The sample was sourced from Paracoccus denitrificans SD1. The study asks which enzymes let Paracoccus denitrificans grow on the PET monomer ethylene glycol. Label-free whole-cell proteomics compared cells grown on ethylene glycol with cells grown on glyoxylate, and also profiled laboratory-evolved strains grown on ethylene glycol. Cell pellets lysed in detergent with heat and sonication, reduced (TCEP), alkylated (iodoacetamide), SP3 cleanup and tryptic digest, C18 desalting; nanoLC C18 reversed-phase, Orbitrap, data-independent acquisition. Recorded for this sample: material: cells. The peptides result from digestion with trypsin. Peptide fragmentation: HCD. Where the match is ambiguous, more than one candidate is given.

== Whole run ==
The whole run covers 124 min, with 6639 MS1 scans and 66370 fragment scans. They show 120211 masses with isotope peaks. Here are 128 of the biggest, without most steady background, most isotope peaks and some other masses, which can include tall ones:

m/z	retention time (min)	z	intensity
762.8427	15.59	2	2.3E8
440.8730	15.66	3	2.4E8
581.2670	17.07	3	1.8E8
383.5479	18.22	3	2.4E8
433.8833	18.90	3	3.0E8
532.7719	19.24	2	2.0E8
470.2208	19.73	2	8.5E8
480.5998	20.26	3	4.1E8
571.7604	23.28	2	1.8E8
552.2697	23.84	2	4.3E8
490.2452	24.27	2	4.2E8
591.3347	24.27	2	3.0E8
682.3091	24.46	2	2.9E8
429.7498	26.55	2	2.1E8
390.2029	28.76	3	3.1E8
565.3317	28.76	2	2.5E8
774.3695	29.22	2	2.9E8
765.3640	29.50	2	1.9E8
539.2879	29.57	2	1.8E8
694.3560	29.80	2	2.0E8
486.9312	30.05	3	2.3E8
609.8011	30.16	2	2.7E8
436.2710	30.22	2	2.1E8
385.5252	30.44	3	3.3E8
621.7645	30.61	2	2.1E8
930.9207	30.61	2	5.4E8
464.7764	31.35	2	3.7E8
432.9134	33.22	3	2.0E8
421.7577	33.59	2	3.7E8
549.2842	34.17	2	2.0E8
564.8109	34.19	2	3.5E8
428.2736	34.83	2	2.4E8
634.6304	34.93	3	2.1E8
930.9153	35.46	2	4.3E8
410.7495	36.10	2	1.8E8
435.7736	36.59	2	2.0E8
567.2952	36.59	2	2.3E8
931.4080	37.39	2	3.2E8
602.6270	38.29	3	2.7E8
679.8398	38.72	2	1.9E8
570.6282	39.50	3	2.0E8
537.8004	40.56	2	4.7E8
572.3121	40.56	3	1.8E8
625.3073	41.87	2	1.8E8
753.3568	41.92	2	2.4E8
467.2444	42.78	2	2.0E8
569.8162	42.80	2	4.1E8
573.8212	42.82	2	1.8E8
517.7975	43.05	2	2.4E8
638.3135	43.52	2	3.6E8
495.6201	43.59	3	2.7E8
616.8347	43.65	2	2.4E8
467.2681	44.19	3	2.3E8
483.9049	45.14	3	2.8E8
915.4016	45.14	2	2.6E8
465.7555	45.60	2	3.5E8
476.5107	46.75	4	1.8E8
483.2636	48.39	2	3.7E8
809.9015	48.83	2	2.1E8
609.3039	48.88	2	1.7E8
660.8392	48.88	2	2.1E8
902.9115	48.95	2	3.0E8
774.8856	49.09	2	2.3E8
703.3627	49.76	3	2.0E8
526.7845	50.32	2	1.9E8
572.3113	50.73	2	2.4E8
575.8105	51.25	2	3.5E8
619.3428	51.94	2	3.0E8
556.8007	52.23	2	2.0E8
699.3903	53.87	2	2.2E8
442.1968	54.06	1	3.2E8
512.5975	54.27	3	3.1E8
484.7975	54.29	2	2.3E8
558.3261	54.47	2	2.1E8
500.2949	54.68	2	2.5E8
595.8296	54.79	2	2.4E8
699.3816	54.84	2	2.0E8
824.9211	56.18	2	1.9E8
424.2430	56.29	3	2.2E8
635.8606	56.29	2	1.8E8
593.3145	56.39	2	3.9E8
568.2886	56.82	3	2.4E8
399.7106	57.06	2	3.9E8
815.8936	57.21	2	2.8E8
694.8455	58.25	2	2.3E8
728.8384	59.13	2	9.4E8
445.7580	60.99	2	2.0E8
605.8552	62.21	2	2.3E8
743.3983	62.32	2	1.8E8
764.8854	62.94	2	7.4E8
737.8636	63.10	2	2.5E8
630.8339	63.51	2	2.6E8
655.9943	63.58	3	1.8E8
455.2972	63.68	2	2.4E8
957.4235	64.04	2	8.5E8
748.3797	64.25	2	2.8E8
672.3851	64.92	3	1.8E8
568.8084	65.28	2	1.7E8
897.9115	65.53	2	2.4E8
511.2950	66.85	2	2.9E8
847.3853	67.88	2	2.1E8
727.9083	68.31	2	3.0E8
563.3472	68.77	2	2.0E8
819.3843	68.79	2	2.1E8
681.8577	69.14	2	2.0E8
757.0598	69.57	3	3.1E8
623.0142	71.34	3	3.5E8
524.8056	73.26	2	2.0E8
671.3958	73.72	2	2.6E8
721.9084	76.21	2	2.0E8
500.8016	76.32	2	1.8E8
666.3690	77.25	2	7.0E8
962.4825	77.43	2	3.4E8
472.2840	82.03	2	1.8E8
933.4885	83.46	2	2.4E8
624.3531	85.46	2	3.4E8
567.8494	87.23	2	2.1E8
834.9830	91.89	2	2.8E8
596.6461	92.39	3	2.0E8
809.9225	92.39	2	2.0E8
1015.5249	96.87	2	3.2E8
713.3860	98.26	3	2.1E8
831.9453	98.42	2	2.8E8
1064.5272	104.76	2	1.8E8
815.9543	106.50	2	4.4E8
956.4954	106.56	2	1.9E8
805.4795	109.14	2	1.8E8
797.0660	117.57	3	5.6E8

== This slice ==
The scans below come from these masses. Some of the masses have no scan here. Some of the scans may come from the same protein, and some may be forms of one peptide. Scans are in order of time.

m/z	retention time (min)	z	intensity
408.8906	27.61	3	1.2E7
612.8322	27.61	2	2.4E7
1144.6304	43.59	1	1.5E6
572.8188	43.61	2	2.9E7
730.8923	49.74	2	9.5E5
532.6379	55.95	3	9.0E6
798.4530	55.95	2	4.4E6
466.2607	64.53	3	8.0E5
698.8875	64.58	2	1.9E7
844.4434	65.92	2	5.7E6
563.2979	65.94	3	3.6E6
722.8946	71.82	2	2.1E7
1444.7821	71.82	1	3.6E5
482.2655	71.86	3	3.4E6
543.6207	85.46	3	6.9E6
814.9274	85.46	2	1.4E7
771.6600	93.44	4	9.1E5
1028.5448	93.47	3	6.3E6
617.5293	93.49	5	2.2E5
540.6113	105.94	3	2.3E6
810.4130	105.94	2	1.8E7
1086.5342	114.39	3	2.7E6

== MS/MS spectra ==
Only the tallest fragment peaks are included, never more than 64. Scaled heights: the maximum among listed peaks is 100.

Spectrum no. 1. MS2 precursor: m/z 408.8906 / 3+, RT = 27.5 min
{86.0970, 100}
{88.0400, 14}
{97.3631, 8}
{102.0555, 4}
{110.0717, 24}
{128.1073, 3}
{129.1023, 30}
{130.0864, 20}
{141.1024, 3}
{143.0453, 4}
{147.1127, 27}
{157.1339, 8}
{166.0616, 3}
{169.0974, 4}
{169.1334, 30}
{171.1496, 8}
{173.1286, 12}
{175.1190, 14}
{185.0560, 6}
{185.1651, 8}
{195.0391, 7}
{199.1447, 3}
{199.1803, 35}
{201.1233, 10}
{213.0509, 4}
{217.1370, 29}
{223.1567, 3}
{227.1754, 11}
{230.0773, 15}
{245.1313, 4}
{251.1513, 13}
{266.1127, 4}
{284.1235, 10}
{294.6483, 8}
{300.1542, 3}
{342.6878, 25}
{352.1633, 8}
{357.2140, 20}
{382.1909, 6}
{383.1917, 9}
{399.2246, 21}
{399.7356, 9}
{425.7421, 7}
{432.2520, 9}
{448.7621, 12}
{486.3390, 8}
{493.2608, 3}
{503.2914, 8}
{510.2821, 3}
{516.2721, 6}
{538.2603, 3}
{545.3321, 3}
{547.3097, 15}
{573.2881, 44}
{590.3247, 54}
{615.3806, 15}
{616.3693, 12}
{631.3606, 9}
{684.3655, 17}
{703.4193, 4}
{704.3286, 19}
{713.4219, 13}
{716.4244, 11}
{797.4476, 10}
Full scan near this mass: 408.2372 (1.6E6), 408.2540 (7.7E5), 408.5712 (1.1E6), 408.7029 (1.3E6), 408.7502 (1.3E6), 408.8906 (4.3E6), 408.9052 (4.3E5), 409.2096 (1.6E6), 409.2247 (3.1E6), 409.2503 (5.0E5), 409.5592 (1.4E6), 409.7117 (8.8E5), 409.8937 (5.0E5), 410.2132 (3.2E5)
Best candidate: DNVVIHEGTLK (0.99)
From: Translation initiation factor IF-2 (infB, A1B587)
Labelled peaks: L/I immonium 86.10, a1 88.04, E immonium 102.06, H immonium 110.07, y1-H2O 129.10, y1-NH3 130.09, y1 147.11, y4-NH3^2 201.12, b2-NH3 213.05, b2 230.08, y6^2 342.69, y7^2 399.22, y8^2 448.76, y5 547.31, y6 684.37, y7 797.45

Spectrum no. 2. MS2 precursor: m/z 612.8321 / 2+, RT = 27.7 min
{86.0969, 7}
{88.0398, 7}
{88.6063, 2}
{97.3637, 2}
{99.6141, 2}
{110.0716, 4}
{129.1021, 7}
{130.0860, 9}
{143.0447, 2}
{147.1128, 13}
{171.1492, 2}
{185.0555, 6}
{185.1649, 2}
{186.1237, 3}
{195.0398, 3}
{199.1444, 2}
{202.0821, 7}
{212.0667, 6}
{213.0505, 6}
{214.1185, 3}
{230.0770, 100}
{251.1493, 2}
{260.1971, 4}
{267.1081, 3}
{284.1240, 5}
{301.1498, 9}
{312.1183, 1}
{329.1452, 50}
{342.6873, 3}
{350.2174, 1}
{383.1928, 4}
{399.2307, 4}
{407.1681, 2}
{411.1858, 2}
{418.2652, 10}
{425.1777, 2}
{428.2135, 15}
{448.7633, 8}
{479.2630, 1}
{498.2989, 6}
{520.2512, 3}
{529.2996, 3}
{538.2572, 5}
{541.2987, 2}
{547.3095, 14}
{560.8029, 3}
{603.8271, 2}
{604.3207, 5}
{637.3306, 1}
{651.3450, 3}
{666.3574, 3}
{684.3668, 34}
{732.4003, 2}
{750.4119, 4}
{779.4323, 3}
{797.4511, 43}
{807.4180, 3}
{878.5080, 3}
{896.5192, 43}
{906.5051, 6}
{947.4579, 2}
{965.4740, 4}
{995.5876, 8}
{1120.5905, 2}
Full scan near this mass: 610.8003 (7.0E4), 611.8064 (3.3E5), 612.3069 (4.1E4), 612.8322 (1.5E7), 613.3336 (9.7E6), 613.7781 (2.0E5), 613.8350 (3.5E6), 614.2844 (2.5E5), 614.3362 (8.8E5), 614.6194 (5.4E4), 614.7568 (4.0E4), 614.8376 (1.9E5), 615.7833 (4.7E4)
The same neutral mass as scan 1, at another charge and at about the same time. Recurring here: scan 1's b2, y1, y5, y6, y6^2, y7, y7^2 and y8^2.
Best candidate: DNVVIHEGTLK (0.99)
From: Translation initiation factor IF-2 (infB, A1B587)
Labelled peaks: L/I immonium 86.10, a1 88.04, H immonium 110.07, y1-H2O 129.10, y1-NH3 130.09, y1 147.11, internal-VV-CO 171.15, internal-NV-CO 186.12, internal-VV 199.14, a2 202.08, b2-H2O 212.07, b2-NH3 213.05, internal-NV 214.12, b2 230.08, internal-IH 251.15, y2 260.20, internal-HE 267.11, a3 301.15, b3-NH3 312.12, b3 329.15, y6^2 342.69, internal-VIH 350.22, y7^2 399.23, b4-NH3 411.19, y4 418.27, internal-HEGT 425.18, b4 428.21, y8^2 448.76, internal-VIHE 479.26, y9^2 498.30, y5-H2O 529.30, b5 541.30, y5 547.31, prec-H2O^2 603.83, prec-NH3^2 604.32, y6-H2O 666.36, y6 684.37, y7 797.45, y8-H2O 878.51, y8 896.52, b9-H2O 947.46, b9 965.47, y9 995.59

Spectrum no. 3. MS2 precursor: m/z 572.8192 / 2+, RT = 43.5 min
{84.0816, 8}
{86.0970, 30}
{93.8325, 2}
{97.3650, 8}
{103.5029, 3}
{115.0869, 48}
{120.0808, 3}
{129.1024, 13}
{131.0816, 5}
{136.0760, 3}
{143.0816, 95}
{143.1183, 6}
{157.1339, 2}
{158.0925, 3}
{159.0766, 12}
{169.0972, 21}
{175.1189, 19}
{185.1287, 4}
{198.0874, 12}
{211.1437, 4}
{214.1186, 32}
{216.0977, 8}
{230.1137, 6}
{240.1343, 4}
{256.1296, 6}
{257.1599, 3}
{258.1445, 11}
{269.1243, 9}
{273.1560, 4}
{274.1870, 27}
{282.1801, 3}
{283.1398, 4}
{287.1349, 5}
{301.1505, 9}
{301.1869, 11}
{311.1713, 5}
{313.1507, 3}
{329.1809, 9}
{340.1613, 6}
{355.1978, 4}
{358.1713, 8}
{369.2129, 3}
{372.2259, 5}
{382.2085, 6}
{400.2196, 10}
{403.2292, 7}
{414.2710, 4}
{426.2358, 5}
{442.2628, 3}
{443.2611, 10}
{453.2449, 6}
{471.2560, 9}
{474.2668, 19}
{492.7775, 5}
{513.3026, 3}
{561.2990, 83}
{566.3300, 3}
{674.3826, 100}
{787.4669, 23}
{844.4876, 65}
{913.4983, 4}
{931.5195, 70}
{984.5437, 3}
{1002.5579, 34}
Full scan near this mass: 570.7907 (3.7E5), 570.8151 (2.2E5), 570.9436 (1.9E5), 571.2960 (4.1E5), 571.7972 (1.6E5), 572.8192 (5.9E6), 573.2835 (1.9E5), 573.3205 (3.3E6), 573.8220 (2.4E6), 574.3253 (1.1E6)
Best candidate: AAASGLLSAEVR (0.99)
From: Translation initiation factor IF-2 (infB, A1B587)
Labelled peaks: L/I immonium 86.10, a2 115.09, internal-AS-CO 131.08, b2 143.08, y1-NH3 158.09, internal-AS 159.08, y1 175.12, internal-ASG-H2O 198.09, b3 214.12, internal-ASG 216.10, internal-AAS 230.11, internal-SGL-H2O 240.13, y2-NH3 257.16, internal-SGL 258.14, a4 273.16, y2 274.19, b4-H2O 283.14, internal-AASG 287.13, b4 301.15, y6-NH3^2 329.18, b5-H2O 340.16, b5 358.17, y3 403.23, a6 443.26, b6-H2O 453.24, b6 471.26, y4 474.27, y10-H2O^2 492.78, y5 561.30, b7-H2O 566.33, y6 674.38, y7 787.47, y8 844.49, y9 931.52, y10-H2O 984.54, y10 1002.56

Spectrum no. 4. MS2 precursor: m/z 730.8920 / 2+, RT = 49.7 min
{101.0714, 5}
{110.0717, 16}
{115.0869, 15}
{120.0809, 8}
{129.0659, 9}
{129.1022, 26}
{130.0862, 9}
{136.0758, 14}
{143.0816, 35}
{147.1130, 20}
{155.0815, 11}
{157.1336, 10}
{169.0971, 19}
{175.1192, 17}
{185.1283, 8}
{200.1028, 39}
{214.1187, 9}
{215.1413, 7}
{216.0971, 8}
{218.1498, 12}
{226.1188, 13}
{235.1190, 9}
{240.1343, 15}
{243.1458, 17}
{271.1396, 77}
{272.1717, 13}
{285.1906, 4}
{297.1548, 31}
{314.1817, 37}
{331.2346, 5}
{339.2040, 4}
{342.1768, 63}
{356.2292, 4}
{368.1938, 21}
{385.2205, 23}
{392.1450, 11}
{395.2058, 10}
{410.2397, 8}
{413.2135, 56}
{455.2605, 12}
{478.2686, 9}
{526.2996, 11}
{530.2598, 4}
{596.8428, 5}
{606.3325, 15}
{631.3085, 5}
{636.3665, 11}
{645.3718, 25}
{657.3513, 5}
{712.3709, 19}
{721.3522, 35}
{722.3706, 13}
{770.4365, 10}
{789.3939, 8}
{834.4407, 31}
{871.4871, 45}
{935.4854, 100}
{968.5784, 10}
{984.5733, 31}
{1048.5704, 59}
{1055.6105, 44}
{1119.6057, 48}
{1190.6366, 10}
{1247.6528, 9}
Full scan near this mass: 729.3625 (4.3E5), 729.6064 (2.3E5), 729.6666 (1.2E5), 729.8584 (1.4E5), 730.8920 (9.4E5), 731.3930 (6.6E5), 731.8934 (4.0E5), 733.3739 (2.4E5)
Best candidate: AAAGAAITLDQM(ox)LAK (0.90) or AAAGAAITLDQLM(ox)AK (0.05)
From: Translation initiation factor IF-2 (infB, A1B587)
Labelled peaks (first sequence): Q immonium 101.07, a2 115.09, internal-AG 129.07, y1-H2O 129.10, y1-NH3 130.09, b2 143.08, y1 147.11, internal-AI-CO 157.13, internal-AI 185.13, internal-AAG 200.10, b3 214.12, y2 218.15, a4 243.15, b4 271.14, a5 314.18, y3 331.23, b5 342.18, a6 385.22, b6-H2O 395.21, b6 413.21, y4 478.27, b7 526.30, y5 606.33, y6-CH4SO 657.35, y6 721.35, y7-CH4SO 770.44, y7 834.44, y8-CH4SO 871.49, y8 935.49, y9-CH4SO 984.57, y9 1048.57, y10-CH4SO 1055.61, y10 1119.61, y11 1190.64

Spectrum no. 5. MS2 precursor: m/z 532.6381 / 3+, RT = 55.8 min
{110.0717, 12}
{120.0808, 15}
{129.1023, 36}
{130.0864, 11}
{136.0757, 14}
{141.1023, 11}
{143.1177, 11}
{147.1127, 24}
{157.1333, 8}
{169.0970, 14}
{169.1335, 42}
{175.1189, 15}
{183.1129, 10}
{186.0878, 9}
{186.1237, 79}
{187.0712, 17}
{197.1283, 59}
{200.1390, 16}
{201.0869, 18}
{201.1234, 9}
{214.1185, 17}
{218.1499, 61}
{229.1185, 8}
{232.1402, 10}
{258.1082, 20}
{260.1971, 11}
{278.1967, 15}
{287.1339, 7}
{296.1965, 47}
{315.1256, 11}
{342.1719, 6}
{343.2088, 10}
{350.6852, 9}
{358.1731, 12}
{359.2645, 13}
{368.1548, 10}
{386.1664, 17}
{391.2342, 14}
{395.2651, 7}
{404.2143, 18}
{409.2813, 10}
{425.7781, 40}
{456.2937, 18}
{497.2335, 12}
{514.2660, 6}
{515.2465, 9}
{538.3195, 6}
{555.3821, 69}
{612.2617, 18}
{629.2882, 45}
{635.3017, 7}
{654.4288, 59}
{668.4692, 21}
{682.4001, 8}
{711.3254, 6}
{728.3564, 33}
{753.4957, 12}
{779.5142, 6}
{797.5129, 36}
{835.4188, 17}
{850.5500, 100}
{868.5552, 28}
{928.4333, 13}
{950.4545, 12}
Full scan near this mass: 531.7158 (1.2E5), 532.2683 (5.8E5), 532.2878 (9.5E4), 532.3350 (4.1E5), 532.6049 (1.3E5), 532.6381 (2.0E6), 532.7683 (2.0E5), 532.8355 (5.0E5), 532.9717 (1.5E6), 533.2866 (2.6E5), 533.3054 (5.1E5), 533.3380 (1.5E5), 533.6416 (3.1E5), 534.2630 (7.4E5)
Best candidate: AKADENVAELPVVIK (0.99)
From: Translation initiation factor IF-2 (infB, A1B587)
Labelled peaks: y1-H2O 129.10, y1-NH3 130.09, y1 147.11, b2-NH3 183.11, b2 200.14, y2 260.20, y5^2 278.20, internal-PVV 296.20, y3 359.26, internal-LPVV 409.28, b5-H2O 497.23, b5 515.25, y5 555.38, b6-NH3 612.26, b6 629.29, y6 668.47, b7-NH3 711.33, b7 728.36, y7 797.51, y8 868.56, b9 928.43

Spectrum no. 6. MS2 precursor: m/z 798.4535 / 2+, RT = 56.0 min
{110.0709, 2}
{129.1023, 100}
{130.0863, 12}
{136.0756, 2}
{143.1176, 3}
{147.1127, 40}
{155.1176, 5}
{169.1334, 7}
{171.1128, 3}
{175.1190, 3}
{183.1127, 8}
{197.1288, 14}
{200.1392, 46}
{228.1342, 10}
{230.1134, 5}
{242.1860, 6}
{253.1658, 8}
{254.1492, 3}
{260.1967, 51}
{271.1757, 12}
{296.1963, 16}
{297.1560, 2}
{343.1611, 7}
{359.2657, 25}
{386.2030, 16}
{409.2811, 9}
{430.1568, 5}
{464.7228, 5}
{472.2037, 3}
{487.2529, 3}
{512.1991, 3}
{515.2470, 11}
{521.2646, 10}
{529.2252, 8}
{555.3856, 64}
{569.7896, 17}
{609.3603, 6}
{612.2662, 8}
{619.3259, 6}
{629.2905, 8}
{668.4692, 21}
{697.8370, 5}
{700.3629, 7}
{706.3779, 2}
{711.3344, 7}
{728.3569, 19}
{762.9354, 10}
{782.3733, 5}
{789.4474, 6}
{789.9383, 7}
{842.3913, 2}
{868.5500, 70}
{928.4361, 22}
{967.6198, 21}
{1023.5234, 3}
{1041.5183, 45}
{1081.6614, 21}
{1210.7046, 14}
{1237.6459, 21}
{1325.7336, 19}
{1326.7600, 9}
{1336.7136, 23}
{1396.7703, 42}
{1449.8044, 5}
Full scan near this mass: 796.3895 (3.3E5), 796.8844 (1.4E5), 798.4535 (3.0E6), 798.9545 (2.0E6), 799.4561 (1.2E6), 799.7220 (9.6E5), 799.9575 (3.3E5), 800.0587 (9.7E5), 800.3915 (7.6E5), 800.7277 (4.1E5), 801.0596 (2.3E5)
The same neutral mass as scan 5, at another charge and at about the same time. Shared peaks include scan 5's b7, b9, y1, y2, y3, y5, y6 and y8.
Best candidate: AKADENVAELPVVIK (0.99)
From: Translation initiation factor IF-2 (infB, A1B587)
Labelled peaks: y1-H2O 129.10, y1-NH3 130.09, internal-VA-CO 143.12, y1 147.11, internal-PV-CO 169.13, internal-VA 171.11, b2-NH3 183.11, internal-PV 197.13, b2 200.14, y2-H2O 242.19, b3-H2O 253.17, b3-NH3 254.15, y2 260.20, b3 271.18, internal-PVV 296.20, internal-ENV 343.16, y3 359.27, b4 386.20, internal-LPVV 409.28, internal-ADEN 430.16, b9^2 464.72, a5 487.25, b5 515.25, b10^2 521.26, y5 555.39, b11^2 569.79, b6-NH3 612.27, b12^2 619.33, b6 629.29, y6 668.47, a7 700.36, b7-NH3 711.33, b7 728.36, y14^2 762.94, b8-NH3 782.37, prec-H2O^2 789.45, prec-NH3^2 789.94, y8 868.55, b9 928.44, y9 967.62, b10 1041.52, y10 1081.66, y11 1210.70, b12 1237.65, y12 1325.73, b13 1336.71, y13 1396.77, b14 1449.80

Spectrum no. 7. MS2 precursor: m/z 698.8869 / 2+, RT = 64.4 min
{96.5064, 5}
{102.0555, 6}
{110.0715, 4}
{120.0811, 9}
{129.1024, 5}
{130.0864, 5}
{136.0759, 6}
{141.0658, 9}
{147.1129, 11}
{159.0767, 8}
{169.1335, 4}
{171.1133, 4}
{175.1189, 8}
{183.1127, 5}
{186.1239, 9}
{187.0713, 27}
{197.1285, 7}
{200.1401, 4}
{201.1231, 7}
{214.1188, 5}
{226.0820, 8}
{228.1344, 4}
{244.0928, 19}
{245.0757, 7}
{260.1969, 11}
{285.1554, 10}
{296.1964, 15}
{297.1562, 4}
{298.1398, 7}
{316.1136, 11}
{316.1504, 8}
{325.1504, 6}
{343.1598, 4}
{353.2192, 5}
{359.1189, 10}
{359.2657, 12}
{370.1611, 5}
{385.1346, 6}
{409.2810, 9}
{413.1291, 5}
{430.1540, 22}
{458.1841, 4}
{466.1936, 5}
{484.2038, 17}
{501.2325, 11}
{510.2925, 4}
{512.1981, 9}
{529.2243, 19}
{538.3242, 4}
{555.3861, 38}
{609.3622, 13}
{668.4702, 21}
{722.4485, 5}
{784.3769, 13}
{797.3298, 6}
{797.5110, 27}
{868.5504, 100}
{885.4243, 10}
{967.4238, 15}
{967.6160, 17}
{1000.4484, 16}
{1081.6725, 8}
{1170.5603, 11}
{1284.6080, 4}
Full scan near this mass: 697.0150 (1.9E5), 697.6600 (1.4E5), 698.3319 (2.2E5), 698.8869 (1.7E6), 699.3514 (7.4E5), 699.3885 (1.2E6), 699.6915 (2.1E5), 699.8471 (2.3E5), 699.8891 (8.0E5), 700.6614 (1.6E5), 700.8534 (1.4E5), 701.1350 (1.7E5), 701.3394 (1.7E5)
Relative to scan 6, the neutral mass is about 199.13 Da lighter. Recurring here: that scan's y1, y2, y3, y5, y6, y8 and y9. Shifted by that mass: scan 6's b4 to 187.07 (b2 here), b5 to 316.11 (b3 here), b6 to 430.15 (b4 here), b7 to 529.22 (b5 here).
Best candidate: ADENVAELPVVIK (0.99)
From: Translation initiation factor IF-2 (infB, A1B587)
Labelled peaks: E immonium 102.06, y1-H2O 129.10, y1-NH3 130.09, y1 147.11, a2 159.08, internal-PV-CO 169.13, internal-VA 171.11, internal-NV-CO 186.12, b2 187.07, internal-PV 197.13, internal-NV 214.12, internal-EN-H2O 226.08, internal-EN 244.09, internal-DE 245.08, y2 260.20, internal-PVV 296.20, b3 316.11, internal-ENV-H2O 325.15, internal-ENV 343.16, internal-DEN 359.12, y3 359.27, internal-LPVV 409.28, b4-NH3 413.13, b4 430.15, a5 501.23, b5-NH3 512.20, b5 529.22, y5 555.39, y6 668.47, y7 797.51, y8 868.55, y9 967.62
Another precursor seems to contribute: INGLDTPYWYR (2+), giving y1 175.12, b2 228.13, b3 285.16, y5 784.38, y6 885.42, y7 1000.45, y9 1170.56, y10 1284.61

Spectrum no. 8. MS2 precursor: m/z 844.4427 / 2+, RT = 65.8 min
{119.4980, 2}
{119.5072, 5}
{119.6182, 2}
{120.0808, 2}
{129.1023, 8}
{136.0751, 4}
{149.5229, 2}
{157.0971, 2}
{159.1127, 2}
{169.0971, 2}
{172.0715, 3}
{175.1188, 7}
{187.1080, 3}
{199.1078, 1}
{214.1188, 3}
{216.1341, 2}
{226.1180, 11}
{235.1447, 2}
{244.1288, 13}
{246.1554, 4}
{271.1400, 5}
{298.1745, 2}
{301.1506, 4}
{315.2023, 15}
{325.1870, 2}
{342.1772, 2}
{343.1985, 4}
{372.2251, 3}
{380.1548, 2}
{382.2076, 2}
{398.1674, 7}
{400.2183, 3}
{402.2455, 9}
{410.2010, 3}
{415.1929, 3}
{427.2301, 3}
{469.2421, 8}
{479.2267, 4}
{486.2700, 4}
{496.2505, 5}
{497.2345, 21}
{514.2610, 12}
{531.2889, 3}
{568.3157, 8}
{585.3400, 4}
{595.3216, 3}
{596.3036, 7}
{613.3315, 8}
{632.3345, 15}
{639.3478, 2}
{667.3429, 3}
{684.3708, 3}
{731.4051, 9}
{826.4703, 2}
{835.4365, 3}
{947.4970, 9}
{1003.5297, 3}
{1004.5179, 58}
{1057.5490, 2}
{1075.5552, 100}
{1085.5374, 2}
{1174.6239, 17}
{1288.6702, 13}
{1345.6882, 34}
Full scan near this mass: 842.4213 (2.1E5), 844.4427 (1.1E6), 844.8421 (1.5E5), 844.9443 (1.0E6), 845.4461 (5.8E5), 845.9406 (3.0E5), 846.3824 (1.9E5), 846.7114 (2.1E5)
Best candidate: VSGVGNVAGCLVTEGVAR (0.90)
From: Translation initiation factor IF-2 (infB, A1B587)
Labelled peaks: internal-GV-CO 129.10, internal-GV 157.10, a2 159.11, b2-H2O 169.10, internal-GN 172.07, y1 175.12, b2 187.11, internal-NV 214.12, a3 216.13, b3-H2O 226.12, b3 244.13, y2 246.16, internal-VGN 271.14, internal-SGVG 301.15, a4 315.20, b4-H2O 325.19, internal-GNVA 342.18, b4 343.20, a5 372.23, b5-H2O 382.21, b5 400.22, y4 402.25, a6 486.27, b6-H2O 496.25, b6-NH3 497.23, b6 514.26, y5 531.29, b7-H2O 595.32, b7-NH3 596.30, b7 613.33, y6 632.33, b8-NH3 667.34, b8 684.37, y7 731.41, y8-H2O 826.47, prec-H2O^2 835.44, y9 947.50, y10 1004.52, y11-H2O 1057.55, y11 1075.56, y12 1174.62, y13 1288.67, y14 1345.69

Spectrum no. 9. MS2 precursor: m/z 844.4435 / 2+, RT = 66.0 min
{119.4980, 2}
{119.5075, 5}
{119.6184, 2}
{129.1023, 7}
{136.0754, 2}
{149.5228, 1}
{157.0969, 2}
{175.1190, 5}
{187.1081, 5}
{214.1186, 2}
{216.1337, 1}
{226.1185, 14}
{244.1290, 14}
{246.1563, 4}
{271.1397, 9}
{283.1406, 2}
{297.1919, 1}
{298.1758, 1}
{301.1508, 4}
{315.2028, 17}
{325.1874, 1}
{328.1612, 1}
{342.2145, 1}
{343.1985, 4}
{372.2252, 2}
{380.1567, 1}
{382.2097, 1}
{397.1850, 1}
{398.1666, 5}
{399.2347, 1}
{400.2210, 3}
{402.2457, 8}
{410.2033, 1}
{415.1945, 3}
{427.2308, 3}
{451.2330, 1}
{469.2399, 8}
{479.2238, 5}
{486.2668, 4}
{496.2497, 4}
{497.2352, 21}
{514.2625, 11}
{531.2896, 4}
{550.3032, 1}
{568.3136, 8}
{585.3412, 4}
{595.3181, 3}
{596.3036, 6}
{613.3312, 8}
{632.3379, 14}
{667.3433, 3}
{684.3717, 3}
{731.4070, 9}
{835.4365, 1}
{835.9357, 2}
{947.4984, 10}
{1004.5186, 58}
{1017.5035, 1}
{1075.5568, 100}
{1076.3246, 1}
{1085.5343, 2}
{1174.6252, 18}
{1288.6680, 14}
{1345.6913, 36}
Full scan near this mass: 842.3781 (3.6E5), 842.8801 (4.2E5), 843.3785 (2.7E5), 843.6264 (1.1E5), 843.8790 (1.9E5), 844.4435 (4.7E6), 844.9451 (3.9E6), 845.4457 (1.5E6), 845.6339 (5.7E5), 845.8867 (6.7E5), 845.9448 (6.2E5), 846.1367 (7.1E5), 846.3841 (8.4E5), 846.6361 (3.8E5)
The same precursor as scan 8 and at about the same time. Recurring here: scan 8's y6, y7, y9, y10, y11, y12, y13 and y14.
Best candidate: VSGVGNVAGCLVTEGVAR (0.90)
From: Translation initiation factor IF-2 (infB, A1B587)
Labelled peaks: internal-GV-CO 129.10, internal-GV 157.10, y1 175.12, b2 187.11, internal-NV 214.12, a3 216.13, b3-H2O 226.12, b3 244.13, y2 246.16, internal-VGN 271.14, internal-SGVG 301.15, a4 315.20, b4-H2O 325.19, internal-GVGN 328.16, b4 343.20, a5 372.23, b5-H2O 382.21, b5 400.22, y4 402.25, a6 486.27, b6-H2O 496.25, b6-NH3 497.24, b6 514.26, y5 531.29, b7-H2O 595.32, b7-NH3 596.30, b7 613.33, y6 632.34, b8-NH3 667.34, b8 684.37, y7 731.41, prec-H2O^2 835.44, prec-NH3^2 835.94, y9 947.50, y10 1004.52, y11 1075.56, y12 1174.63, y13 1288.67, y14 1345.69

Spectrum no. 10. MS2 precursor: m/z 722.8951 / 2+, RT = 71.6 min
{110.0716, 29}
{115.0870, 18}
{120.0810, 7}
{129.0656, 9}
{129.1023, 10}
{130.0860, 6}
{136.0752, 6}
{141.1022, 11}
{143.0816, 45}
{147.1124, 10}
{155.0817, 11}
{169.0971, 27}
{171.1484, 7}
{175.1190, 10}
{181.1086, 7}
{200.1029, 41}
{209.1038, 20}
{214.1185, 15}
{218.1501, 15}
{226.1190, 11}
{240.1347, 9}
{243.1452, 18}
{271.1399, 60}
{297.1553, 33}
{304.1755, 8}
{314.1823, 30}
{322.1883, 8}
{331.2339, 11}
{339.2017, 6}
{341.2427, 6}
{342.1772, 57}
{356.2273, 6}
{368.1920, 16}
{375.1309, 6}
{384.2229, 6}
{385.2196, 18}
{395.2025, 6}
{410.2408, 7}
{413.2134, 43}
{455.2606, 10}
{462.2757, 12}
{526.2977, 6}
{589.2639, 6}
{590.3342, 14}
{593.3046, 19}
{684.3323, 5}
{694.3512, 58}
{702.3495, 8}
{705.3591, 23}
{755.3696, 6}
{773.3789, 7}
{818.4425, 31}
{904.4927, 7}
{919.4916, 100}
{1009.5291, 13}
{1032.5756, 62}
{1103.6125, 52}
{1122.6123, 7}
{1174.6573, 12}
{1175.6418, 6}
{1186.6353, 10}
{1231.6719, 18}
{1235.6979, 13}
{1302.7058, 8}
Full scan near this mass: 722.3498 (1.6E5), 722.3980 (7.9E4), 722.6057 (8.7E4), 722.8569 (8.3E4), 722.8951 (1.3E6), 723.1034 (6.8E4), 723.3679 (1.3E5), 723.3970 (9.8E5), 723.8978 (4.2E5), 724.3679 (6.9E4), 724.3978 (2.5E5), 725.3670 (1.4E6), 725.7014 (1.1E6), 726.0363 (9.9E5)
Against scan 4, this peptide measures about 15.99 Da lighter. Recurring here: that scan's b3, b4, b5, b6, b7, y1, y2 and y3. Moved by the same mass: that scan's y4 to 462.28, y5 to 590.33, y6 to 705.36, y7 to 818.44, y8 to 919.49.
Best candidate: AAAGAAITLDQMLAK (0.95)
From: Translation initiation factor IF-2 (infB, A1B587)
Labelled peaks: a2 115.09, internal-AG 129.07, y1-H2O 129.10, y1-NH3 130.09, b2 143.08, y1 147.11, internal-AAG 200.10, b3 214.12, y2 218.15, a4 243.15, b4 271.14, a5 314.18, y3 331.23, b5 342.18, internal-DQM 375.13, a6 385.22, b6-H2O 395.20, b6 413.21, y4 462.28, b7 526.30, y5 590.33, y6 705.36, y7 818.44, y8 919.49, y9 1032.58, y10 1103.61, y11 1174.66, y12 1231.67, y13 1302.71

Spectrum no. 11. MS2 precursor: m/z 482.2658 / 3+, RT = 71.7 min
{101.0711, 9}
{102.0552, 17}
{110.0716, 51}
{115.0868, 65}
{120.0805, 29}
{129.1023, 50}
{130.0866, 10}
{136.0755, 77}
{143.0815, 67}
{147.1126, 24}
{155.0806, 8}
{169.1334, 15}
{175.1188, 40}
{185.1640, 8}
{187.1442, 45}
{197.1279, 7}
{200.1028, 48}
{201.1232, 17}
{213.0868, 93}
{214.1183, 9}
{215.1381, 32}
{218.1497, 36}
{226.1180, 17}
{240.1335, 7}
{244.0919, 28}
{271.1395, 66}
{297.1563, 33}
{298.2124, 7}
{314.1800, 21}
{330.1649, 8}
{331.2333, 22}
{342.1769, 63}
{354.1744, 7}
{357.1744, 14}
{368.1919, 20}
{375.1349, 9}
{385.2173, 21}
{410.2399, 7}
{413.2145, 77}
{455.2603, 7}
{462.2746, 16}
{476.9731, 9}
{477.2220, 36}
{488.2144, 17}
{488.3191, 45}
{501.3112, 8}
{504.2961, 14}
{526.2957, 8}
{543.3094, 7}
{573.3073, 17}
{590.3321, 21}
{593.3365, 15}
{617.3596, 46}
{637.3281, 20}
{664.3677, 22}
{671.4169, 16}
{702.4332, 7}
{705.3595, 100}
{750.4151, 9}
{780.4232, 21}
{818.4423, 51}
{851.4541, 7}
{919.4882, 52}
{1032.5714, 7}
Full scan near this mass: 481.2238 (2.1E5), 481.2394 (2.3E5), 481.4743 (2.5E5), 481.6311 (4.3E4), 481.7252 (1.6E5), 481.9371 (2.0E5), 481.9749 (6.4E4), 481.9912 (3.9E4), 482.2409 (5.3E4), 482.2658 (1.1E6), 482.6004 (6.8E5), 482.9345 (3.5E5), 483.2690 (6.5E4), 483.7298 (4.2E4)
Same neutral mass as scan 10, at another charge and at about the same time. Shared peaks include scan 10's y2, y3, y4, y5, y6, y7, y8 and y9.
Best candidate: AAAGAAITLDQMLAK (0.95)
From: Translation initiation factor IF-2 (infB, A1B587)
Labelled peaks: Q immonium 101.07, a2 115.09, y1-H2O 129.10, y1-NH3 130.09, b2 143.08, y1 147.11, internal-IT-CO 187.14, internal-IT-H2O 197.13, internal-AAG 200.10, y2-NH3 201.12, b3 214.12, internal-IT 215.14, y2 218.15, internal-DQ 244.09, b4 271.14, a5 314.18, internal-TLD 330.16, y3 331.23, b5 342.18, internal-LDQ 357.17, internal-DQM 375.13, a6 385.22, b6 413.21, y4 462.27, internal-LDQM 488.21, b7 526.30, y10-H2O^2 543.31, y5-NH3 573.31, y5 590.33, y6 705.36, y7 818.44, y8 919.49, y9 1032.57

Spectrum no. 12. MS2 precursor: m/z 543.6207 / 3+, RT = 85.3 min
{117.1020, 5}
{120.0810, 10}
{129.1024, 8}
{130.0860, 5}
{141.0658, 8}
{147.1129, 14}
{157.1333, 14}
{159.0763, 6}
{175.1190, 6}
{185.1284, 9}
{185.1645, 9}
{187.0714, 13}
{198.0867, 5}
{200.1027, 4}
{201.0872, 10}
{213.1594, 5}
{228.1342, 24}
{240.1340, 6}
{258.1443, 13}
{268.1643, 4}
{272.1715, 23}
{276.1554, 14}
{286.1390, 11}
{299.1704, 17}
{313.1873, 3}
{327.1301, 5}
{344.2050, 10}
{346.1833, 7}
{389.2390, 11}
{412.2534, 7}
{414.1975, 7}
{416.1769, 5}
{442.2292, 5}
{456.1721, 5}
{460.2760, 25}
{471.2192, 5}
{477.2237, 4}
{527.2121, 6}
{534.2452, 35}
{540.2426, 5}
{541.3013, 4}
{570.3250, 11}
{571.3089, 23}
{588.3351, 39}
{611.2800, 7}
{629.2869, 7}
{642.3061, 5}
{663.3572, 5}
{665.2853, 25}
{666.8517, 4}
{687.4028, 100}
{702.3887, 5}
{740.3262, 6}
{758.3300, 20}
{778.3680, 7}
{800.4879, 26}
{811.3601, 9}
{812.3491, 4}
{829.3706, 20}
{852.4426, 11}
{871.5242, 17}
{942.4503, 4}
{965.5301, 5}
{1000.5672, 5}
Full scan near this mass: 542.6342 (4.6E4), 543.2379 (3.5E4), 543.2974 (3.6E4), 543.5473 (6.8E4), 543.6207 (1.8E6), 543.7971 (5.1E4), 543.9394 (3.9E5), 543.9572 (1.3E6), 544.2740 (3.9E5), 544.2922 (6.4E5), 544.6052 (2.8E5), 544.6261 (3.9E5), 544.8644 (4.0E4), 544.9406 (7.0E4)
Best candidate: ADVQGSAEAIVQALEK (0.99)
From: Translation initiation factor IF-2 (infB, A1B587)
Labelled peaks: y1-H2O 129.10, y1-NH3 130.09, y1 147.11, internal-AI-CO 157.13, a2 159.08, internal-AI 185.13, internal-IV-CO 185.16, b2 187.07, internal-QA 200.10, internal-AE 201.09, internal-IV 213.16, internal-VQ 228.13, a3 258.14, y2 276.16, b3 286.14, internal-VQA 299.17, internal-QAL 313.19, y6^2 344.21, y3 389.24, internal-AIVQ 412.25, b4 414.20, internal-QALE 442.23, y4 460.28, b5 471.22, b6-H2O 540.24, y5-H2O 570.33, y5-NH3 571.31, y5 588.34, b7-H2O 611.28, b7 629.29, y13-H2O^2 663.36, y6 687.40, b8-H2O 740.33, b8 758.33, y7 800.49, b9-H2O 811.36, b9-NH3 812.35, b9 829.37, y8 871.52, b10 942.45, y9 1000.57

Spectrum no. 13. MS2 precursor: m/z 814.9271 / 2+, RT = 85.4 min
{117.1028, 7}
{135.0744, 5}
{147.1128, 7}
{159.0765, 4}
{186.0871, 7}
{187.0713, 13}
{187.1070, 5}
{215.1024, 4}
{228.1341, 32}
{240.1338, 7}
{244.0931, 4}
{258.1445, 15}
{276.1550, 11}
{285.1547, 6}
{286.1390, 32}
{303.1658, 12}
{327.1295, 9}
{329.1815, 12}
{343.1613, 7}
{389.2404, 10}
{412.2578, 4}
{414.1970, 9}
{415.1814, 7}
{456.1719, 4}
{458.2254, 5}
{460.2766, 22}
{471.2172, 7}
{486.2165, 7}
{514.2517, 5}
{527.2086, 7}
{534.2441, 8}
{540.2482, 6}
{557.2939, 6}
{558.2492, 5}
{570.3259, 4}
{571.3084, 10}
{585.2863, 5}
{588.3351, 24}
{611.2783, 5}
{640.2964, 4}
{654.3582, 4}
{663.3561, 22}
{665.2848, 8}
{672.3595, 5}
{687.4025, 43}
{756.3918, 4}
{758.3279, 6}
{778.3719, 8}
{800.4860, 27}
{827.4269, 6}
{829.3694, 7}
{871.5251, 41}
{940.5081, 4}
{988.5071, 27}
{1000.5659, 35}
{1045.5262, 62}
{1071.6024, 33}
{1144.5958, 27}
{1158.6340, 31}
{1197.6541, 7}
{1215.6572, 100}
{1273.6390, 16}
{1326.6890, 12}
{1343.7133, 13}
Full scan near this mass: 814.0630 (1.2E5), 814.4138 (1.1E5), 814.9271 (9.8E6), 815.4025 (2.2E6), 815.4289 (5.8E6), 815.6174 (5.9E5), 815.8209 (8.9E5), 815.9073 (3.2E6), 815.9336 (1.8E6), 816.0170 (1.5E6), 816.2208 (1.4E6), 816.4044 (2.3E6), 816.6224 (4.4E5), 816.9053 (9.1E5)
Same neutral mass as scan 12, in a different charge state and at about the same time. Shared peaks include that scan's y2, y3, y4, y5, y6, y7, y8 and y9.
Best candidate: ADVQGSAEAIVQALEK (0.99)
From: Translation initiation factor IF-2 (infB, A1B587)
Labelled peaks: y1 147.11, a2 159.08, internal-QG 186.09, b2 187.07, internal-DV-CO 187.11, internal-DV 215.10, internal-VQ 228.13, a3 258.14, y2 276.16, internal-VQG 285.15, b3 286.14, internal-DVQ 343.16, y3 389.24, internal-AIVQ 412.26, b4 414.20, y4 460.28, b5 471.22, b6 558.25, y5-H2O 570.33, y5-NH3 571.31, y5 588.34, b7-H2O 611.28, y13-H2O^2 663.36, y13^2 672.36, y6 687.40, b8 758.33, y7 800.49, b9 829.37, y8 871.53, y9 1000.57, y10 1071.60, y11 1158.63, y12-H2O 1197.65, y12 1215.66, y13-NH3 1326.69, y13 1343.71

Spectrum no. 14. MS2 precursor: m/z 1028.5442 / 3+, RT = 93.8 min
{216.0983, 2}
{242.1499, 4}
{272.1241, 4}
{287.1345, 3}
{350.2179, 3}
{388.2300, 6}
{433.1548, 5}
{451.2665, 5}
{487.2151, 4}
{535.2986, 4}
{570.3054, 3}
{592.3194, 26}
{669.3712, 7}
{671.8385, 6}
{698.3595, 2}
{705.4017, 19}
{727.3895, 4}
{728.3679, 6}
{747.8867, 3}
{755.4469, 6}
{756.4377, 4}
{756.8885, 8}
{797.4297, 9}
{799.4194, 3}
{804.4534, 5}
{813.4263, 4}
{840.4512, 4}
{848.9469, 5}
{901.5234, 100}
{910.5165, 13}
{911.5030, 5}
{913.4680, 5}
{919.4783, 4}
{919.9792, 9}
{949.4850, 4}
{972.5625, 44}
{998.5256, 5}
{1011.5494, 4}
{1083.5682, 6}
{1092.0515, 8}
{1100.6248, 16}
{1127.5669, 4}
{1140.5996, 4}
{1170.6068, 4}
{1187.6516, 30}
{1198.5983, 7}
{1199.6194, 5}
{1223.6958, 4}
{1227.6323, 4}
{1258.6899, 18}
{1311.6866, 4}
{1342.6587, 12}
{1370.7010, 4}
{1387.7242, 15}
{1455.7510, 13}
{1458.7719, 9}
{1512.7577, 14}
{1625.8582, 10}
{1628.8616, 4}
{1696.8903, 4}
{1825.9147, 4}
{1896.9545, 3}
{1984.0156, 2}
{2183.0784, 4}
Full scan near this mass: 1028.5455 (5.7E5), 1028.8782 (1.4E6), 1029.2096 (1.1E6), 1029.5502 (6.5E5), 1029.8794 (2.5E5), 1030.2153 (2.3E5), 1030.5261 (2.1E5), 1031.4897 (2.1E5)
Best candidate: VLHYGVGAITESDIGLAEASQAPVIGFNVR (0.99)
From: Translation initiation factor IF-2 (infB, A1B587)
Labelled peaks: internal-SQ 216.10, internal-GAI 242.15, internal-AEA 272.12, internal-ASQ 287.13, b3 350.22, y3 388.23, internal-TESD 433.15, y8^2 451.27, y4 535.30, b5 570.31, y5 592.32, b6 669.37, b13^2 671.84, y6 705.40, b14^2 728.37, b15-H2O^2 747.89, b15^2 756.89, b8 797.43, b16^2 813.43, b17^2 848.95, y8 901.52, b9 910.52, b18^2 913.47, y18-H2O^2 919.98, y9 972.56, b10 1011.55, b22^2 1092.05, y10 1100.62, b11 1140.60, y11-NH3 1170.61, y11 1187.65, y24-NH3^2 1199.62, b12 1227.63, y12 1258.69, b13 1342.66, y13-NH3 1370.70, y13 1387.72, b14 1455.75, y14 1458.77, b15 1512.76, b16 1625.86, y16 1628.86, b17 1696.89, b18 1825.91, b19 1896.95, b20 1984.02, b22 2183.08

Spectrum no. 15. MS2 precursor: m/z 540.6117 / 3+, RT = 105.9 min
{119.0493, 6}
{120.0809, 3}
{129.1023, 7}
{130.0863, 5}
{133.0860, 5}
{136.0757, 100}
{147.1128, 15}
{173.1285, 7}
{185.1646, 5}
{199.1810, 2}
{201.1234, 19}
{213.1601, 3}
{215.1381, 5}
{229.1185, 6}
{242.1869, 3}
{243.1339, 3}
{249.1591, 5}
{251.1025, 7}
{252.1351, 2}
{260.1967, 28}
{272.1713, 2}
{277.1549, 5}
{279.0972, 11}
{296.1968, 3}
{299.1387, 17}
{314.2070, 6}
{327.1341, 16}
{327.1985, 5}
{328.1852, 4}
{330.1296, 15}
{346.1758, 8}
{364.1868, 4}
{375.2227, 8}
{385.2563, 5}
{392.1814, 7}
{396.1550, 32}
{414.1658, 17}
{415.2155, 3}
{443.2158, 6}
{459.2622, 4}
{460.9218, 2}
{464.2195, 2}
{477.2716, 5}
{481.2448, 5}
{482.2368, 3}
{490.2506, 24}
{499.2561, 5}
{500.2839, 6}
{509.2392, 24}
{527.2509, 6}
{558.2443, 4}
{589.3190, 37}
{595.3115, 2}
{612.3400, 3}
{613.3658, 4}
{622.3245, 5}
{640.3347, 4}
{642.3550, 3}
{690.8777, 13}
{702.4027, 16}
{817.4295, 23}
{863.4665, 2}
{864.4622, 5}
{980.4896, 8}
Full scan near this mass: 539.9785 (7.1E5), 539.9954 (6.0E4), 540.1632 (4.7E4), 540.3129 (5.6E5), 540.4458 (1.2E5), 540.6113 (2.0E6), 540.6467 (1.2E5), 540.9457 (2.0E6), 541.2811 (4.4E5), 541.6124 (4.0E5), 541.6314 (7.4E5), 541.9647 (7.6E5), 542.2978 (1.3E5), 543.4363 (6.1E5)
Best candidate: YYSIIYDLVDDIK (0.99)
From: Translation initiation factor IF-2 (infB, A1B587)
Labelled peaks: y1-H2O 129.10, y1-NH3 130.09, Y immonium 136.08, y1 147.11, internal-SI-CO 173.13, internal-LV-CO 185.16, internal-SI 201.12, internal-LV 213.16, internal-DL 229.12, y2-H2O 242.19, internal-IY-CO 249.16, internal-YS 251.10, y2 260.20, internal-IY 277.15, internal-YD 279.10, internal-SII-H2O 296.20, a2 299.14, internal-SII 314.21, b2 327.13, internal-DLV 328.19, internal-VDD 330.13, internal-YSI-H2O 346.18, internal-YSI 364.19, y3 375.22, internal-IYD 392.18, b3-H2O 396.16, b3 414.17, internal-DLVD 443.22, internal-YSII 477.27, y8-NH3^2 482.24, y4 490.25, a4 499.26, b4-H2O 509.24, b4 527.25, y5 589.32, a5 612.34, b5-H2O 622.32, b5 640.33, y6 702.40, y7 817.43, y8 980.49

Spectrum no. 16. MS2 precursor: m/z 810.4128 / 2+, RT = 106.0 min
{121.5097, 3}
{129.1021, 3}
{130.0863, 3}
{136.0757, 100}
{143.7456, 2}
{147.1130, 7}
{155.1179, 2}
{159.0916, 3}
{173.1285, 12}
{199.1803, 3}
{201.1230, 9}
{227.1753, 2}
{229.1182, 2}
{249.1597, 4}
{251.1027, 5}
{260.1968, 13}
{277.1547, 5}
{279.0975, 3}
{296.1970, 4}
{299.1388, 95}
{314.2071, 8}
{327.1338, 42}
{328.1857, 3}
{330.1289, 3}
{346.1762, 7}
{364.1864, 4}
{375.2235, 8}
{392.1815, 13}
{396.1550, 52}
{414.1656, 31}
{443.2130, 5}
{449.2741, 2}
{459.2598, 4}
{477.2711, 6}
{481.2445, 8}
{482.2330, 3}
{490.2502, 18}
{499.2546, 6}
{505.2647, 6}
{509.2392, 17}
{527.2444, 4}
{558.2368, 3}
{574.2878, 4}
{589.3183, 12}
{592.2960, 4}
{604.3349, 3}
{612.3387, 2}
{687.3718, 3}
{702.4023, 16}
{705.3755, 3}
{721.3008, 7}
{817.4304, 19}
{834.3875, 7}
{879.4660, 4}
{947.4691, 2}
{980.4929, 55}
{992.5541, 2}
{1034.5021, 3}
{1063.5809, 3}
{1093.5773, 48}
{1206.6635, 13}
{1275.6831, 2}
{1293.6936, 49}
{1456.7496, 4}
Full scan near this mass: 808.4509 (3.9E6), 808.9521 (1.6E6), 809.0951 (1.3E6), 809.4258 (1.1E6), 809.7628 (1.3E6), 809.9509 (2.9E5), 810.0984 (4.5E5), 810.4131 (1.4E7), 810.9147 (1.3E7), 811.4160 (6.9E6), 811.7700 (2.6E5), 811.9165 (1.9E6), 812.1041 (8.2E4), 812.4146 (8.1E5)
The same neutral mass as scan 15, in a different charge state and at about the same time. Shared peaks include scan 15's y1, y2, y3, y4, y5, y6, y7 and y8.
Best candidate: YYSIIYDLVDDIK (0.99)
From: Translation initiation factor IF-2 (infB, A1B587)
Labelled peaks: y1-H2O 129.10, y1-NH3 130.09, Y immonium 136.08, y1 147.11, internal-SI-CO 173.13, internal-II-CO 199.18, internal-SI 201.12, internal-II 227.18, internal-DL 229.12, internal-IY-CO 249.16, internal-YS 251.10, y2 260.20, internal-IY 277.15, internal-YD 279.10, internal-SII-H2O 296.20, a2 299.14, internal-SII 314.21, b2 327.13, internal-DLV 328.19, internal-VDD 330.13, internal-YSI-H2O 346.18, internal-YSI 364.19, y3 375.22, internal-IYD 392.18, b3-H2O 396.16, b3 414.17, internal-DLVD 443.21, internal-YSII 477.27, y8-NH3^2 482.23, y4 490.25, a4 499.25, internal-IIYD 505.26, b4-H2O 509.24, b4 527.24, y5 589.32, y6 702.40, y7 817.43, y8 980.49, y9 1093.58, y10 1206.66, y11-H2O 1275.68, y11 1293.69, y12 1456.75

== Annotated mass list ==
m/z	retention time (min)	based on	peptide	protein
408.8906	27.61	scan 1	DNVVIHEGTLK	infB
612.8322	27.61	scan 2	DNVVIHEGTLK	infB
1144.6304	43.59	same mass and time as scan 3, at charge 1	AAASGLLSAEVR	infB
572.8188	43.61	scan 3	AAASGLLSAEVR	infB
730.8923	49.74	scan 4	AAAGAAITLDQM(ox)LAK	infB
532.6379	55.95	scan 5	AKADENVAELPVVIK	infB
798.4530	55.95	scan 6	AKADENVAELPVVIK	infB
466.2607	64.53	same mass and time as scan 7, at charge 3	ADENVAELPVVIK	infB
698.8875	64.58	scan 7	ADENVAELPVVIK	infB
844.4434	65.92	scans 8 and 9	VSGVGNVAGCLVTEGVAR	infB
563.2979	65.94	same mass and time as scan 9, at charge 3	VSGVGNVAGCLVTEGVAR	infB
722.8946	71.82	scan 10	AAAGAAITLDQMLAK	infB
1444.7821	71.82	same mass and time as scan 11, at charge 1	AAAGAAITLDQMLAK	infB
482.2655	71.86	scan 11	AAAGAAITLDQMLAK	infB
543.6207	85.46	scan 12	ADVQGSAEAIVQALEK	infB
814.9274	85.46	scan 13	ADVQGSAEAIVQALEK	infB
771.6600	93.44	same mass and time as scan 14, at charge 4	VLHYGVGAITESDIGLAEASQAPVIGFNVR	infB
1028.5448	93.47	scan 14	VLHYGVGAITESDIGLAEASQAPVIGFNVR	infB
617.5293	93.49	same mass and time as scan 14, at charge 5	VLHYGVGAITESDIGLAEASQAPVIGFNVR	infB
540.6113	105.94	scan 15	YYSIIYDLVDDIK	infB
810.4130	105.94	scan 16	YYSIIYDLVDDIK	infB
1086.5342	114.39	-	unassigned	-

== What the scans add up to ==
- Scans 1, 2, 3, 4, 5, 6, 7, 8, 9, 10, 11, 12, 13, 14, 15 and 16: 9 peptides of Translation initiation factor IF-2 (infB, A1B587). These scans cover residues 624-669, 679-708, 726-750, 765-782 and 792-802 of its 848 residues.